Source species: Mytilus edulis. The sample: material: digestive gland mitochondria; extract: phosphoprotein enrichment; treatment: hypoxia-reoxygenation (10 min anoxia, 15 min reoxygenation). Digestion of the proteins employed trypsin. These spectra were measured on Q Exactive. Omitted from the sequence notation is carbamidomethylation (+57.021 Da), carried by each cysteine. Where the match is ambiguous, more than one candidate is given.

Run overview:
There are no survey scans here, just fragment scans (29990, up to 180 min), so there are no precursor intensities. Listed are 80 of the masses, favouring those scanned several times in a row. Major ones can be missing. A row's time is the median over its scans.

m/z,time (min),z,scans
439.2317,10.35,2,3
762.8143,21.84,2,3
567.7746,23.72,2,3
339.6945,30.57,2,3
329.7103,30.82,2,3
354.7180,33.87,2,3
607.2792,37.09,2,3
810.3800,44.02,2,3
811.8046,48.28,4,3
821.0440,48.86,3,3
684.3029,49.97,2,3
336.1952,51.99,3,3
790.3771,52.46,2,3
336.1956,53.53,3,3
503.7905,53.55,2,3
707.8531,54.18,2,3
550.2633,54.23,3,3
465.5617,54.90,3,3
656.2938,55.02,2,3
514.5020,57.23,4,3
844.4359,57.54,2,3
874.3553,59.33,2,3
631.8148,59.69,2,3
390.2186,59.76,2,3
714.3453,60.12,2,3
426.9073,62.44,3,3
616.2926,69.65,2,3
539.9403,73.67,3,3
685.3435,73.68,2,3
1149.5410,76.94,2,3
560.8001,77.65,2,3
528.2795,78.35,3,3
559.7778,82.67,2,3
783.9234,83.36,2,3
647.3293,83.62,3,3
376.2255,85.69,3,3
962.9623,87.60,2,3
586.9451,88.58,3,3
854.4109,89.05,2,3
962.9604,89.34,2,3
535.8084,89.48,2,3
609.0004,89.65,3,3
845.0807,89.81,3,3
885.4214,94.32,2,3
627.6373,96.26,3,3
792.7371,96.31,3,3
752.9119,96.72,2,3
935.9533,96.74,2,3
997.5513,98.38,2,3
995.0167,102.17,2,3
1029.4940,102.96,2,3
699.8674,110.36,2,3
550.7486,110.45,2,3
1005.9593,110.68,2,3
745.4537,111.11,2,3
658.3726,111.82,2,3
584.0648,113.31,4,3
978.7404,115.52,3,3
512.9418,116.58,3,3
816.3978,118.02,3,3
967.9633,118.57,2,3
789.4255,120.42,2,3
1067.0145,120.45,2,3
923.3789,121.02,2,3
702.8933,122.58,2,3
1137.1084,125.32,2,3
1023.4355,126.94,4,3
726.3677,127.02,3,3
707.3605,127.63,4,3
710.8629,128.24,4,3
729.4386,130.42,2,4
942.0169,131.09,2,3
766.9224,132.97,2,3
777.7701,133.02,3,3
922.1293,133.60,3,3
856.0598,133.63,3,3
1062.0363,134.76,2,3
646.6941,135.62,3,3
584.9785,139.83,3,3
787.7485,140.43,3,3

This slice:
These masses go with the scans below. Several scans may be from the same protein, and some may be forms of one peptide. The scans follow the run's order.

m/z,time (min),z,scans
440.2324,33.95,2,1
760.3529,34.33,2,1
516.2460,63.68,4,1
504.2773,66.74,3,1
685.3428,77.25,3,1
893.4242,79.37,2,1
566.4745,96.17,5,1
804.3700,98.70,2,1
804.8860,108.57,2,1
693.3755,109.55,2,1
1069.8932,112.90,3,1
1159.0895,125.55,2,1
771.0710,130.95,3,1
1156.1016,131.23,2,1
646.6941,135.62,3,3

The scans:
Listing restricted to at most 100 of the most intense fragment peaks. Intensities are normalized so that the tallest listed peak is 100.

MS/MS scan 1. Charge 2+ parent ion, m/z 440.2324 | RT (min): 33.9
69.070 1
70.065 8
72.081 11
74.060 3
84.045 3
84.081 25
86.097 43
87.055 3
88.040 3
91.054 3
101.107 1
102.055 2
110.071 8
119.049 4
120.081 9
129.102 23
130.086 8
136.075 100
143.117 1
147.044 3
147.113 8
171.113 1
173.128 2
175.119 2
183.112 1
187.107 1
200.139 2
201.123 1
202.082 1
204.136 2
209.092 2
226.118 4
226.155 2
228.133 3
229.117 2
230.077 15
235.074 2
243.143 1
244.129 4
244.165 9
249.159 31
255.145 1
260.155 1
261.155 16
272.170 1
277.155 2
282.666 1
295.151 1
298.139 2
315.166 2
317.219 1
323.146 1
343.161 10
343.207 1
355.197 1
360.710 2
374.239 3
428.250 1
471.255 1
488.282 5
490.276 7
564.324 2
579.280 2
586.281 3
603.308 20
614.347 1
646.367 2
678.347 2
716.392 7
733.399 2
Annotation: {"y1 +K": 147.113, "y2 +N": 261.155, "y3 +L": 374.239, "y4 +N": 488.282, "y5 +D": 603.308, "y6 +I": 716.392, "b2 +YI": 277.155, "y1-18": 129.102, "y1-17": 130.086, "y2-18": 243.143, "y2-17": 244.129, "y4-17": 471.255, "y5-17": 586.281, "a2": 249.159, "NL-28 internal": 200.139, "ID-28 internal": 201.123, "DN-28 internal": 202.082, "NL internal": 228.133, "ID internal": 229.117, "DN internal": 230.077, "IDN internal": 343.161, "imm K-17": 84.081, "imm L/I": 86.097, "imm N": 87.055, "imm D": 88.040, "imm K": 101.107, "imm Y": 136.075}
Top hit: YIDNLNK
Conf.: near certain, 99%

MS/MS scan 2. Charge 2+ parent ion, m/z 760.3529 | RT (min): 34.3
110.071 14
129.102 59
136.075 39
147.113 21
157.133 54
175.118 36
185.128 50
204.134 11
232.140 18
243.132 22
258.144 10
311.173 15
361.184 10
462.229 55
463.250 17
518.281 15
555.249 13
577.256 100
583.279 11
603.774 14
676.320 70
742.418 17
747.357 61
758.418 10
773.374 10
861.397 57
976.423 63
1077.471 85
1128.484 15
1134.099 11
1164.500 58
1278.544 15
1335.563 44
Annotation: {"y1 +R": 175.118, "y2 +G": 232.140, "y3 +E": 361.184, "y4 +T": 462.229, "y5 +D": 577.256, "y6 +V": 676.320, "y7 +A": 747.357, "y8 +N": 861.397, "y9 +D": 976.423, "y10 +T": 1077.471, "y11 +S": 1164.500, "y12 +N": 1278.544, "y13 +G": 1335.563, "b2 +LA": 185.128, "a2": 157.133}
Top hit: LAGNSTDNAVDTEGR
Conf.: near certain, 99%

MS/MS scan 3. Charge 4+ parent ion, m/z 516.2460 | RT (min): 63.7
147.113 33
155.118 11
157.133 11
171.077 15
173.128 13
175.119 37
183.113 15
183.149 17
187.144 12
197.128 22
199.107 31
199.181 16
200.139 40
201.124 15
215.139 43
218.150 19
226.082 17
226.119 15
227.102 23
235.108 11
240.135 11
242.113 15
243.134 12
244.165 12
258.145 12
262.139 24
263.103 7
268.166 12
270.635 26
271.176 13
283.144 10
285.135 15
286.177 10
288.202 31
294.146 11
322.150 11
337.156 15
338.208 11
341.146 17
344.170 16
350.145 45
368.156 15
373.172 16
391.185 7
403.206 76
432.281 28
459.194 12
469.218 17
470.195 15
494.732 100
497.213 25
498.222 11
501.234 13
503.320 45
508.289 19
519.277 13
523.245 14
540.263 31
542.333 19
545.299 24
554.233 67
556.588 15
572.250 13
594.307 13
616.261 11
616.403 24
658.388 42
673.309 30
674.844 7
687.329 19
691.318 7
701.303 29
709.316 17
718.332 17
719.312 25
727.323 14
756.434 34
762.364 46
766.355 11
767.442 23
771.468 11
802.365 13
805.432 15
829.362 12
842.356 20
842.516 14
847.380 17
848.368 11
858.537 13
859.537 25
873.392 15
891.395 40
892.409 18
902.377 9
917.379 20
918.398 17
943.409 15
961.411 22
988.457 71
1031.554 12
Annotation: {"y1 +K": 147.113, "y2 +D": 262.139, "y3 +E": 391.185, "y4 +K": 519.277, "y6 +NE": 762.364, "y7 +E": 891.395, "y8 +P": 988.457, "y8^2": 494.732, "b3 +ETH": 368.156, "b5 +FG": 572.250, "b6 +F": 719.312, "b7 +Q": 847.380, "b8 +N": 961.411, "y3-18": 373.172, "y7-18": 873.392, "b3-18": 350.145, "b4-18": 497.213, "b5-18": 554.233, "b6-18": 701.303, "b7-18": 829.362, "b8-18": 943.409, "b15-17^2": 892.409, "a6": 691.318, "PEN internal": 341.146, "PENEKE internal": 727.323}
Top hit: ETHFGFQNIPENEKEDK
Conf.: near certain, 99%

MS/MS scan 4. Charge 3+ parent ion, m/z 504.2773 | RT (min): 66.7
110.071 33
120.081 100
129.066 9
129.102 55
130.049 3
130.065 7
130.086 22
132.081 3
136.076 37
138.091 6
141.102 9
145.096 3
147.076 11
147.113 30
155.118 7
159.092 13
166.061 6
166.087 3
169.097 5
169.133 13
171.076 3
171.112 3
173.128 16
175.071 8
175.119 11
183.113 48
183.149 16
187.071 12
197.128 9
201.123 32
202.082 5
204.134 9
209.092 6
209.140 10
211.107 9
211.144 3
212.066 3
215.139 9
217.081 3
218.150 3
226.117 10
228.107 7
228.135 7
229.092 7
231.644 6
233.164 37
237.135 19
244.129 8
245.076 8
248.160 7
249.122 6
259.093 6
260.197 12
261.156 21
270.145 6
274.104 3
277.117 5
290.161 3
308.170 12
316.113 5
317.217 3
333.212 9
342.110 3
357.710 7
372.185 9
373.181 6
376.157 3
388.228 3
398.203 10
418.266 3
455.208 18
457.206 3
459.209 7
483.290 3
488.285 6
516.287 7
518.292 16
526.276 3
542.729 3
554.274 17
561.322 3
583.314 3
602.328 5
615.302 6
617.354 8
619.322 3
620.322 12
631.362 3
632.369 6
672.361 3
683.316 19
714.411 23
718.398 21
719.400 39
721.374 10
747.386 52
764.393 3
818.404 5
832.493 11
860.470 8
Annotation: {"y1 +K": 147.113, "y2 +G": 204.134, "y3 +I": 317.217, "y5 +SN": 518.292, "y7 +PV": 714.411, "y7^2": 357.710, "b2 +HV": 237.135, "b3 +A": 308.170, "b4 +M(ox)": 455.208, "b4^2": 228.107, "b5 +V": 554.274, "b6 +E": 683.316, "y1-18": 129.102, "y1-17": 130.086, "b3-18": 290.161, "b6-64": 619.322, "a2": 209.140, "a5": 526.276, "SNIG internal": 372.185, "PVSN internal": 398.203, "imm H": 110.071, "b6-64 iso1": 620.322}
Top hit: HVAM(ox)VELPVSNIGK isolated at M+1
Conf.: near certain, 99%

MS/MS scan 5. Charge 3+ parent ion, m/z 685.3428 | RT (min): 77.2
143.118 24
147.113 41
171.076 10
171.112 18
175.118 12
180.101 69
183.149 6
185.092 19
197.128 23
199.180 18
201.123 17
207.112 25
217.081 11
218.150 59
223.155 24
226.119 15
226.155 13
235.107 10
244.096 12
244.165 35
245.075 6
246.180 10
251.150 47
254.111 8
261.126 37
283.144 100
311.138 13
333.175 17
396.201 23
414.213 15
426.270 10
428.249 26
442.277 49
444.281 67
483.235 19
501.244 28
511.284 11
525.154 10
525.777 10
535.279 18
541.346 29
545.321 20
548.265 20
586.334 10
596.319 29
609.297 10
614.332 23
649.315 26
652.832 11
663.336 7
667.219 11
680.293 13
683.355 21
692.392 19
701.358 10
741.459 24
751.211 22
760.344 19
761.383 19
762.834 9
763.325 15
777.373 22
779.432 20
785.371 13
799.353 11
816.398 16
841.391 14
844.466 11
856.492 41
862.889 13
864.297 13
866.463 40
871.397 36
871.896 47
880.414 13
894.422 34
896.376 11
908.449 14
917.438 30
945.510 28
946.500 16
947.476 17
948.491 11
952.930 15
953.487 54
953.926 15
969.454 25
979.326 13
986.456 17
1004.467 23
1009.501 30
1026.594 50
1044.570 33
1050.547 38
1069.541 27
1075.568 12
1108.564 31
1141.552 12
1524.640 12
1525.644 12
Annotation: {"y1 +K": 147.113, "y2 +V": 246.180, "y4 +PT": 444.281, "y5 +T": 545.321, "y6 +F": 692.392, "y7 +S": 779.432, "y8 +S": 866.463, "y9 +S": 953.487, "y10 +P": 1050.547, "y10^2": 525.777, "b2 +HL": 251.150, "b3 +Y": 414.213, "b4 +S": 501.244, "b5 +I": 614.332, "b6 +S": 701.358, "b8 +TD": 917.438, "b9 +S": 1004.467, "y4-18": 426.270, "b3-18": 396.201, "b4-18": 483.235, "b5-18": 596.319, "b6-18": 683.355, "b9-18": 986.456, "a2": 223.155, "a5": 586.334}
Top hit: HLYSISTDSPSSSFTPTVK
Conf.: near certain, 99%

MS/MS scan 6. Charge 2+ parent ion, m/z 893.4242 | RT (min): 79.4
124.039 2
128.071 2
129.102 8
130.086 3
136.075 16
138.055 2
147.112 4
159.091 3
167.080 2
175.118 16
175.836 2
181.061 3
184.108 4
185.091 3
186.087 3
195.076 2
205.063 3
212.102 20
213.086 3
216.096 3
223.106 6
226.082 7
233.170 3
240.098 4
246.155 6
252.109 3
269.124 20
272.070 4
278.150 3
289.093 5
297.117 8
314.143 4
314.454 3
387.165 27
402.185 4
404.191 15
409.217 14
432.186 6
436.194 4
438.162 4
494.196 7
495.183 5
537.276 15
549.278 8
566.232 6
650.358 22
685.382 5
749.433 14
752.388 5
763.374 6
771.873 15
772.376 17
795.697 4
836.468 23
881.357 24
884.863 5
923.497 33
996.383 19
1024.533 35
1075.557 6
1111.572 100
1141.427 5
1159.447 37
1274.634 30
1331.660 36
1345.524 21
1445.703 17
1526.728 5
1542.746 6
Annotation: {"y1 +R": 175.118, "y2 +A": 246.155, "y3 +Y": 409.217, "y4 +Q": 537.276, "y5 +L": 650.358, "y6 +V": 749.433, "y7 +S": 836.468, "y8 +S": 923.497, "y9 +T": 1024.533, "y10 +S": 1111.572, "y11 +Y": 1274.634, "y12 +G": 1331.660, "y13 +N": 1445.703, "y14 +P": 1542.746, "y14^2": 771.873, "y14-17^2": 763.374, "b2-18": 226.082, "b4-17": 438.162, "b5-18": 494.196, "b5-17": 495.183, "a2": 216.096, "NP-28 internal": 184.108, "NP internal": 212.102, "PNG internal": 269.124, "PNGY internal": 432.186, "imm Y": 136.075, "y14^2 iso1": 772.376}
Top hit: ENPNGYSTSSVLQYAR
Conf.: near certain, 99%

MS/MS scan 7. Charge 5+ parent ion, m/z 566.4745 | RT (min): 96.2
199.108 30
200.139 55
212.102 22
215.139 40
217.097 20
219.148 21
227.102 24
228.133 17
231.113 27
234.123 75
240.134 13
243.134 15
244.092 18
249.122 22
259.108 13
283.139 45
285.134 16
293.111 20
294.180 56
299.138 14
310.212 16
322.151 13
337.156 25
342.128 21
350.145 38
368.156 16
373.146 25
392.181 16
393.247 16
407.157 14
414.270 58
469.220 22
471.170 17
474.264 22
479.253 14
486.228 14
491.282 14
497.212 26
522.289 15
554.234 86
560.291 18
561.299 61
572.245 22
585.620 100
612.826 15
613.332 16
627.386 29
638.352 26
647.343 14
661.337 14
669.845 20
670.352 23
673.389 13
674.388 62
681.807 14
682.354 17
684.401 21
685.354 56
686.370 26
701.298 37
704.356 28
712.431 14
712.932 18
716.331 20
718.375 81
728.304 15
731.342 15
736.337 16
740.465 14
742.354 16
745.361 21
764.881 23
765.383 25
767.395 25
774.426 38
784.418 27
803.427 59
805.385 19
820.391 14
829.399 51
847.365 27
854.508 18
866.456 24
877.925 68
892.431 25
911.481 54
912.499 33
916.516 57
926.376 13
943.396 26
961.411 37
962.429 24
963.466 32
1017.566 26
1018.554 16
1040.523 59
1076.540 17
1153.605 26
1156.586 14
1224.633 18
Compared with scan 3, this peptide measures about 766.38 Da heavier. The peaks in common include scan 3's b3, b5, b7 and b8. Shifted by that mass, divided by the ion's charge: scan 3's y8^2 to 877.925 (y14^2 here).
Annotation: {"y2 +FK": 294.180, "y3 +V": 393.247, "y4 +E": 522.289, "y5 +Y": 685.354, "y6 +V": 784.418, "y9 +EDK": 1156.586, "y12^2 +N(deam)EK": 764.881, "y13^2 +E": 829.399, "y14^2 +P": 877.925, "y14^3": 585.620, "y16^3 +NI": 661.337, "b3 +ETH": 368.156, "b5 +FG": 572.245, "b7 +FQ": 847.365, "b8 +N": 961.411, "y6-17": 767.395, "y13-18^2": 820.391, "b3-18": 350.145, "b4-18": 497.212, "b5-18": 554.234, "b6-18": 701.298, "b8-18": 943.396, "PEN(deam) internal": 342.128, "VYE internal": 392.181, "PEN(deam)E internal": 471.170, "PEN(deam)EKE internal": 728.304, "y12^2 iso1": 765.383}
Top hit: ETHFGFQNIPEN(deam)EKEDKVYEVFK
Conf.: very likely, 95%

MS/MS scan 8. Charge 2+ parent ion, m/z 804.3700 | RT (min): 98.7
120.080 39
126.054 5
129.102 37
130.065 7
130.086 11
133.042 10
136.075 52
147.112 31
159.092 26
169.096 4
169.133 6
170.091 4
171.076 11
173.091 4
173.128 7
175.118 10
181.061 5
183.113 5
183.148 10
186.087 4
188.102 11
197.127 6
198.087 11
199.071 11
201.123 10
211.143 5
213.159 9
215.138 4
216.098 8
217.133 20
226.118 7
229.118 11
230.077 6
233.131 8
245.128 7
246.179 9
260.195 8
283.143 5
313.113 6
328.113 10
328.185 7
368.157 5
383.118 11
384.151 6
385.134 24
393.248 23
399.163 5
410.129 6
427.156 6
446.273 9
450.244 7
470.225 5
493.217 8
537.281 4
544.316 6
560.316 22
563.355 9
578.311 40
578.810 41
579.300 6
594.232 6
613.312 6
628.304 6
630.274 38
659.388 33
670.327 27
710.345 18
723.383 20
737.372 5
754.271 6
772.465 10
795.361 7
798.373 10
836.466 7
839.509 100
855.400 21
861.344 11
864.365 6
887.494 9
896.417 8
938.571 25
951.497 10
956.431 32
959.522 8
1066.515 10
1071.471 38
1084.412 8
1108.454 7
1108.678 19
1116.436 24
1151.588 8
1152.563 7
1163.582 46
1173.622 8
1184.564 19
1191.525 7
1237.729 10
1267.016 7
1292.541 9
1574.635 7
Annotation: {"y1 +K": 147.112, "y2 +V": 246.179, "y3 +F": 393.248, "y5 +GI": 563.355, "y6 +C": 723.383, "y7 +L": 836.466, "y8 +D": 951.497, "y9 +D": 1066.515, "y10 +P": 1163.582, "b2 +QS": 216.098, "y1-18": 129.102, "y1-17": 130.086, "b2-18": 198.087, "b2-17": 199.071, "b3-18": 313.113, "b4-18": 427.156, "b7-18": 754.271, "b10-18": 1084.412, "a2": 188.102, "prec-18^2": 795.361, "PDD internal": 328.113, "imm F": 120.080, "imm C(cam)": 133.042}
Top hit: QSDNPDDLCGIFVK
Conf.: near certain, 99%

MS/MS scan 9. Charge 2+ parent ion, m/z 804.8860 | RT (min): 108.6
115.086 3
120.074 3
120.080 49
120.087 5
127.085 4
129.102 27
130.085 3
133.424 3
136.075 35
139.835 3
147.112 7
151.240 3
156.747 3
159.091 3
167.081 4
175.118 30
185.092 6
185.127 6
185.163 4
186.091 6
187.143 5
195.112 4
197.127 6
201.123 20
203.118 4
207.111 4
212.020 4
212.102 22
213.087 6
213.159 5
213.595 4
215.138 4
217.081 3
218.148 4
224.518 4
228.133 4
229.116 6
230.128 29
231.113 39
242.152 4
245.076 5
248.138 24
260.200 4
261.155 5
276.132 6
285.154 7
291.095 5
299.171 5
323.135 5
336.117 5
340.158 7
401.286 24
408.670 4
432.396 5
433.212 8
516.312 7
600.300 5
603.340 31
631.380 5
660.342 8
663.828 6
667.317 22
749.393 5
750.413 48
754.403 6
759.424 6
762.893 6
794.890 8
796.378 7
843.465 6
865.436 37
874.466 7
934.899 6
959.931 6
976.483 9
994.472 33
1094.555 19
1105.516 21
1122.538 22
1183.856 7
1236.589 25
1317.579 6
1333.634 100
Annotation: {"y1 +R": 175.118, "y3 +II": 401.286, "y4 +D": 516.312, "y5 +S": 603.340, "y6 +F": 750.413, "y7 +D": 865.436, "y8 +E": 994.472, "y9 +Q": 1122.538, "y10 +N": 1236.589, "y11 +P": 1333.634, "y11^2": 667.317, "b2 +QF": 276.132, "y9-17": 1105.516, "a2": 248.138, "prec-17^2": 796.378, "DI-28 internal": 201.123, "PN internal": 212.102, "ED-28 internal": 217.081, "DI internal": 229.116, "ED internal": 245.076, "PNQ internal": 340.158, "imm F": 120.080}
Top hit: QFPNQEDFSDIIR
Conf.: near certain, 99%

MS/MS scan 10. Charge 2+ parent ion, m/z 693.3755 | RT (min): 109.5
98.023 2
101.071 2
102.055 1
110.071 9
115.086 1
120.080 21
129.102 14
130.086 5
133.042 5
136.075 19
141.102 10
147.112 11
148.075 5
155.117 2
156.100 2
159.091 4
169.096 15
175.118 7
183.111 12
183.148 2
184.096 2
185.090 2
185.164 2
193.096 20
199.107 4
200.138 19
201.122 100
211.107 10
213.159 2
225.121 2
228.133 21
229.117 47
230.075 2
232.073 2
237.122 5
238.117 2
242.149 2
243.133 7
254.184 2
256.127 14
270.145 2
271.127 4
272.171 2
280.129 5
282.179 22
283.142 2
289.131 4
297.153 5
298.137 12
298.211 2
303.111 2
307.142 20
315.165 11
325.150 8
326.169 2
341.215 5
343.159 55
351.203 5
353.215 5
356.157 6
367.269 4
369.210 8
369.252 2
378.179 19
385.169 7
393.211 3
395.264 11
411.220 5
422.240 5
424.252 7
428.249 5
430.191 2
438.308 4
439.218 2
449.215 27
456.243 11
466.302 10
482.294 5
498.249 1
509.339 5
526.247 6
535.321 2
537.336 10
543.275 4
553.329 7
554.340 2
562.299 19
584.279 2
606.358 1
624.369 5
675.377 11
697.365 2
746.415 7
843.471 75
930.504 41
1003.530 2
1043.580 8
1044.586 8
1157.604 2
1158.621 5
Annotation: {"y1 +K": 147.112, "y2 +C": 307.142, "y3 +A": 378.179, "y4 +A": 449.215, "y5 +I": 562.299, "y6 +L": 675.377, "y7 +A": 746.415, "y8 +P": 843.471, "y8^2": 422.240, "y9 +S": 930.504, "y10 +L": 1043.580, "b2 +DL": 229.117, "b3 +N": 343.159, "b4 +L": 456.243, "b5 +S": 543.275, "y1-18": 129.102, "y1-17": 130.086, "y2-18": 289.131, "b2-18": 211.107, "b3-18": 325.150, "b4-17": 439.218, "b5-17": 526.247, "a2": 201.122, "a3": 315.165, "a4": 428.249, "PA-28 internal": 141.102, "PA internal": 169.096, "SP internal": 185.090, "LN-28 internal": 200.138, "LN internal": 228.133, "AC internal": 232.073, "SPA-18 internal": 238.117, "SPA internal": 256.127, "PAL internal": 282.179, "ALI internal": 298.211, "AAC internal": 303.111, "LNL internal": 341.215, "LSPA internal": 369.210, "PALI internal": 395.264, "PALIA internal": 466.302, "PALIAA internal": 537.336, "imm C(cam)": 133.042, "y10 iso1": 1044.586}
Top hit: DLNLSPALIAACK
Conf.: near certain, 99%

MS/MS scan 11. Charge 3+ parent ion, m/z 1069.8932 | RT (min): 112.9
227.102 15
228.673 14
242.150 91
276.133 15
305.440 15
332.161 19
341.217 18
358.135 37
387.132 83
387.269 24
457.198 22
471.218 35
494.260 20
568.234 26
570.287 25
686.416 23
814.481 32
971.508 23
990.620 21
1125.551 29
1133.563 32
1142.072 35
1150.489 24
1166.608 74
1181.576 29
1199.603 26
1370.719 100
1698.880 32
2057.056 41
Annotation: {"y3 +VLR": 387.269, "y6 +AVE": 686.416, "y7 +Q": 814.481, "y10 +TNH": 1166.608, "y12 +GF": 1370.719, "y15 +SLQ": 1698.880, "y20^2": 1142.072, "b2 +IQ": 242.150, "b3 +V": 341.217, "b5 +ND": 570.287, "y20-17^2": 1133.563, "NDQ internal": 358.135, "NDQI internal": 471.218}
Top hit: IQVNDQIIQVDNQSLQGFTNHQAVEVLR isolated at M+1
Conf.: very likely, 90%

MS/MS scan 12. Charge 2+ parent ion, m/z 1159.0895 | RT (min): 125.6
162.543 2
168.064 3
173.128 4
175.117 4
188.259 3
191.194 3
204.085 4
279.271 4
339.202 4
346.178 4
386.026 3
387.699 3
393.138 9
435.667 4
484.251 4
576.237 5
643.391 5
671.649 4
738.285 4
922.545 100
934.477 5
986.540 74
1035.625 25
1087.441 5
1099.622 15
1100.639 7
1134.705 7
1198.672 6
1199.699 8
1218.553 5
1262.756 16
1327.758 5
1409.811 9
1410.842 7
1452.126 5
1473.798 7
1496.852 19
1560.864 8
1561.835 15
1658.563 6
Annotation: {"y1 +R": 175.117, "y6": 643.391, "y9 +PVM(ox)": 986.540, "y10 +I": 1099.622, "y11 +V": 1198.672, "y13 +FQ": 1473.798, "y14 +S": 1560.864, "y9-64": 922.545, "y10-64": 1035.625, "y12-64": 1262.756, "y13-64": 1409.811, "y14-64": 1496.852, "b3-18": 346.178, "b5-17": 576.237, "a2": 173.128, "YDN internal": 393.138}
Top hit: SLYDNYSFQVIPVM(ox)GQVLAR isolated at M+1
Conf.: very likely, 85%

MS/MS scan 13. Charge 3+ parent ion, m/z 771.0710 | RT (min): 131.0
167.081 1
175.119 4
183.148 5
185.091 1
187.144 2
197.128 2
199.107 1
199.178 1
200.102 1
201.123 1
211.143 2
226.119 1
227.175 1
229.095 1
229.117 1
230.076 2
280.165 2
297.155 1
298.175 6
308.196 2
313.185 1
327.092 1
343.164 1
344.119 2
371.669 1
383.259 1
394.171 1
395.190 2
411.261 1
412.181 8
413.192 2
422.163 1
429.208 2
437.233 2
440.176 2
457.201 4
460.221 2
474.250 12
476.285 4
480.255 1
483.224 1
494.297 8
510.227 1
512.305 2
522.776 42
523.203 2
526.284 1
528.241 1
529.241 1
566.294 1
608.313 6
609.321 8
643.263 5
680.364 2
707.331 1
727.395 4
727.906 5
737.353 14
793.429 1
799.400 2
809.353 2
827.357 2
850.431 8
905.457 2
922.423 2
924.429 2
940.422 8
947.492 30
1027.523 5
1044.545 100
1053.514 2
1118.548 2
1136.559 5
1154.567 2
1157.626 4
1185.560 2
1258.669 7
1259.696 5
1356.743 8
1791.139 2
Annotation: {"y1 +R": 175.119, "y4 +YAA": 480.255, "y5 +Q": 608.313, "y6 +E": 737.353, "y7 +I": 850.431, "y8 +P": 947.492, "y8^2": 474.250, "y9 +P": 1044.545, "y9^2": 522.776, "y10 +I": 1157.626, "y11 +T": 1258.669, "b3 +GGN": 229.095, "b4 +D": 344.119, "b5 +L": 457.201, "b6 +A": 528.241, "b7 +D": 643.263, "b9 +PS": 827.357, "b10 +L": 940.422, "b11 +I": 1053.514, "b12 +T": 1154.567, "y9-17": 1027.523, "b4-17": 327.092, "b5-17": 440.176, "b6-18": 510.227, "b9-18": 809.353, "b10-18": 922.423, "b12-18": 1136.559, "a5": 429.208, "PS-18 internal": 167.081, "IP-28 internal": 183.148, "PS internal": 185.091, "LI-28 internal": 199.178, "SL internal": 201.123, "IP internal": 211.143, "LI internal": 227.175, "DL internal": 229.117, "ND internal": 230.076, "PSL-18 internal": 280.165, "PSL internal": 298.175, "IPP internal": 308.196, "PSLI internal": 411.261, "PSLIT internal": 512.305}
Top hit: GGNDLADPSLITIPPIEQYAAR
Conf.: near certain, 99%

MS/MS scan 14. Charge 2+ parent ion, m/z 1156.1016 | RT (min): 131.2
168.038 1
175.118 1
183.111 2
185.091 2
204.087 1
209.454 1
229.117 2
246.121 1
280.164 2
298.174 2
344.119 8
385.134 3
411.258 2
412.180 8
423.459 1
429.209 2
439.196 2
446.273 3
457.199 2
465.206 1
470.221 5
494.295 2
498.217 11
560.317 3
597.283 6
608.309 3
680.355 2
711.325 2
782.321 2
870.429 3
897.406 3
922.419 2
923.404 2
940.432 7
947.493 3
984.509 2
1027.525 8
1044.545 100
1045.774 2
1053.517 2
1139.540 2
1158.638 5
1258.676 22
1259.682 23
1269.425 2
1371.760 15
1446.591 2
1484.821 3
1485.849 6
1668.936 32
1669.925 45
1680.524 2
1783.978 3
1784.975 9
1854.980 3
Same neutral mass as scan 13, in a different charge state and at about the same time. The peaks in common include that scan's b5, b10, b11, y1, y5, y8, y9 and y11.
Annotation: {"y1 +R": 175.118, "y5": 608.309, "y8 +PIE": 947.493, "y9 +P": 1044.545, "y11 +TI": 1258.676, "y12 +I": 1371.760, "y15 +PSL": 1668.936, "y17 +AD": 1854.980, "b4": 344.119, "b5 +L": 457.199, "b10": 940.432, "b11 +I": 1053.517, "y9-17": 1027.525, "b5-18": 439.196, "b10-18": 922.419, "b10-17": 923.404, "a5": 429.209, "PS internal": 185.091, "DL internal": 229.117, "PSL-18 internal": 280.164, "PSL internal": 298.174, "PSLI internal": 411.258, "y11 iso1": 1259.682, "y15 iso1": 1669.925}
Top hit: GGNDLADPSLITIPPIEQYAAR
Conf.: near certain, 99%

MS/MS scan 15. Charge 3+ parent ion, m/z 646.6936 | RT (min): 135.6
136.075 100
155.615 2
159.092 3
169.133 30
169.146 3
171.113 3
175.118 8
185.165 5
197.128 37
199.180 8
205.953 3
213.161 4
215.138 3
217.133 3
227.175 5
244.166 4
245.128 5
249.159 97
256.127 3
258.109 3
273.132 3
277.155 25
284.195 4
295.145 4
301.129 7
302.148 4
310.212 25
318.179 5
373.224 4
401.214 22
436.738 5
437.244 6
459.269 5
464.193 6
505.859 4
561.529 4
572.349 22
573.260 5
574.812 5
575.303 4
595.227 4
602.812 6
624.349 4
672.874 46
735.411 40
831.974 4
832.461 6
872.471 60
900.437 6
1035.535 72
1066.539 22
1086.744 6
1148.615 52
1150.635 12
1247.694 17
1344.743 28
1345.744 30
Annotation: {"y1 +R": 175.118, "y4 +NGI": 459.269, "y5 +I": 572.349, "y6 +Y": 735.411, "y7 +H": 872.471, "y7^2": 436.738, "y8 +Y": 1035.535, "y9 +I": 1148.615, "y9^2": 574.812, "y10 +V": 1247.694, "y10^2": 624.349, "y11 +P": 1344.743, "y11^2": 672.874, "b2 +YI": 277.155, "a2": 249.159, "PV-28 internal": 169.133, "LG internal": 171.113, "VI-28 internal": 185.165, "PV internal": 197.128, "IL-28 internal": 199.180, "VI internal": 213.161, "FP-28 internal": 217.133, "IL internal": 227.175, "FP internal": 245.128, "YH-28 internal": 273.132, "ILG internal": 284.195, "YH internal": 301.129, "GFP internal": 302.148, "PVI internal": 310.212, "LGF internal": 318.179, "YHY internal": 464.193, "imm Y": 136.075, "y11 iso1": 1345.744}
Top hit: YILGFPVIYHYINGIR
Conf.: near certain, 99%

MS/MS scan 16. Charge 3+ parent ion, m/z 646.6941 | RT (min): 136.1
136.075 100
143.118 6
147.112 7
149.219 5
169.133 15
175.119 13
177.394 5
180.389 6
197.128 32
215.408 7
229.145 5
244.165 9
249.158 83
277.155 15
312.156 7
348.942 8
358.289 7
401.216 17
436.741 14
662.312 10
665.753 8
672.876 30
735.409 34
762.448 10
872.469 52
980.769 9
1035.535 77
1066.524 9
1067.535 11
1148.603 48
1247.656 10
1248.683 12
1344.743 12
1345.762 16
The same precursor as scan 15. Recurring here: scan 15's b2, y1, y6, y7, y7^2, y8, y11 and y11^2.
Annotation: {"y1 +R": 175.119, "y6": 735.409, "y7 +H": 872.469, "y7^2": 436.741, "y8 +Y": 1035.535, "y11 +PVI": 1344.743, "y11^2": 672.876, "b2 +YI": 277.155, "a2": 249.158, "PV-28 internal": 169.133, "PV internal": 197.128, "GFPV internal": 401.216, "imm Y": 136.075}
Top hit: YILGFPVIYHYINGIR
Conf.: very likely, 90%

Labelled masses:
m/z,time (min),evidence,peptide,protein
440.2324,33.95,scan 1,YIDNLNK,"2-methoxy-6-polyprenyl-1,4-benzoquinol methylase, mitochondrial (A0A8S3PZL6)"
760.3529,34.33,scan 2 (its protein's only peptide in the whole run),LAGNSTDNAVDTEGR,"BRO1 domain-containing protein BROX homolog,BRO1 domain-containing protein BROX (A0A8S3TZZ9) (rests on one peptide)"
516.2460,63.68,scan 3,ETHFGFQNIPENEKEDK,"2-methoxy-6-polyprenyl-1,4-benzoquinol methylase, mitochondrial (A0A8S3PZL6)"
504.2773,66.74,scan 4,HVAM(ox)VELPVSNIGK isolated at M+1,Uncharacterized protein (A0A8S3UCR0)
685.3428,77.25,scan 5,HLYSISTDSPSSSFTPTVK,Uncharacterized protein (A0A8S3UCR0)
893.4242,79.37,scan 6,ENPNGYSTSSVLQYAR,Uncharacterized protein (A0A8S3UCR0)
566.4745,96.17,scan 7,ETHFGFQNIPEN(deam)EKEDKVYEVFK,"2-methoxy-6-polyprenyl-1,4-benzoquinol methylase, mitochondrial (A0A8S3PZL6)"
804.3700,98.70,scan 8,QSDNPDDLCGIFVK,MPDZ (A0A8S3QUQ3)
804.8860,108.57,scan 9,QFPNQEDFSDIIR,"2-methoxy-6-polyprenyl-1,4-benzoquinol methylase, mitochondrial (A0A8S3PZL6)"
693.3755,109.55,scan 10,DLNLSPALIAACK,SDHC (A0A8S3RNN9)
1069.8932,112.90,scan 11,IQVNDQIIQVDNQSLQGFTNHQAVEVLR isolated at M+1,MPDZ (A0A8S3QUQ3)
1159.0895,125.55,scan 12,SLYDNYSFQVIPVM(ox)GQVLAR isolated at M+1,"2-methoxy-6-polyprenyl-1,4-benzoquinol methylase, mitochondrial (A0A8S3PZL6)"
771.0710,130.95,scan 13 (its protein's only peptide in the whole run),GGNDLADPSLITIPPIEQYAAR,Chromo domain-containing protein (A0A8S3SLG9) (rests on one peptide)
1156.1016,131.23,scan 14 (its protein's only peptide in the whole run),GGNDLADPSLITIPPIEQYAAR,Chromo domain-containing protein (A0A8S3SLG9) (rests on one peptide)
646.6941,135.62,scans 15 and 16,YILGFPVIYHYINGIR,SDHC (A0A8S3RNN9)

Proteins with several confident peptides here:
- Scans 1, 3, 7, 9 and 12: 5 peptides of 2-methoxy-6-polyprenyl-1,4-benzoquinol methylase, mitochondrial (MEDL_4631, A0A8S3PZL6). These scans cover residues 36-58, 112-118, 251-270 and 284-296 of its 321 residues.
- Scans 4, 5 and 6: 3 peptides of Uncharacterized protein (MEDL_56163, A0A8S3UCR0). These scans cover residues 360-373, 418-436 and 671-686 of its 782 residues.
- Scans 8 and 11: 2 peptides of MPDZ (MEDL_13354, A0A8S3QUQ3). These scans cover residues 458-471 and 485-512 of its 1464 residues.
- Scans 10, 15 and 16: 2 peptides of SDHC (MEDL_22697, A0A8S3RNN9). These scans cover residues 77-105 of its 222 residues.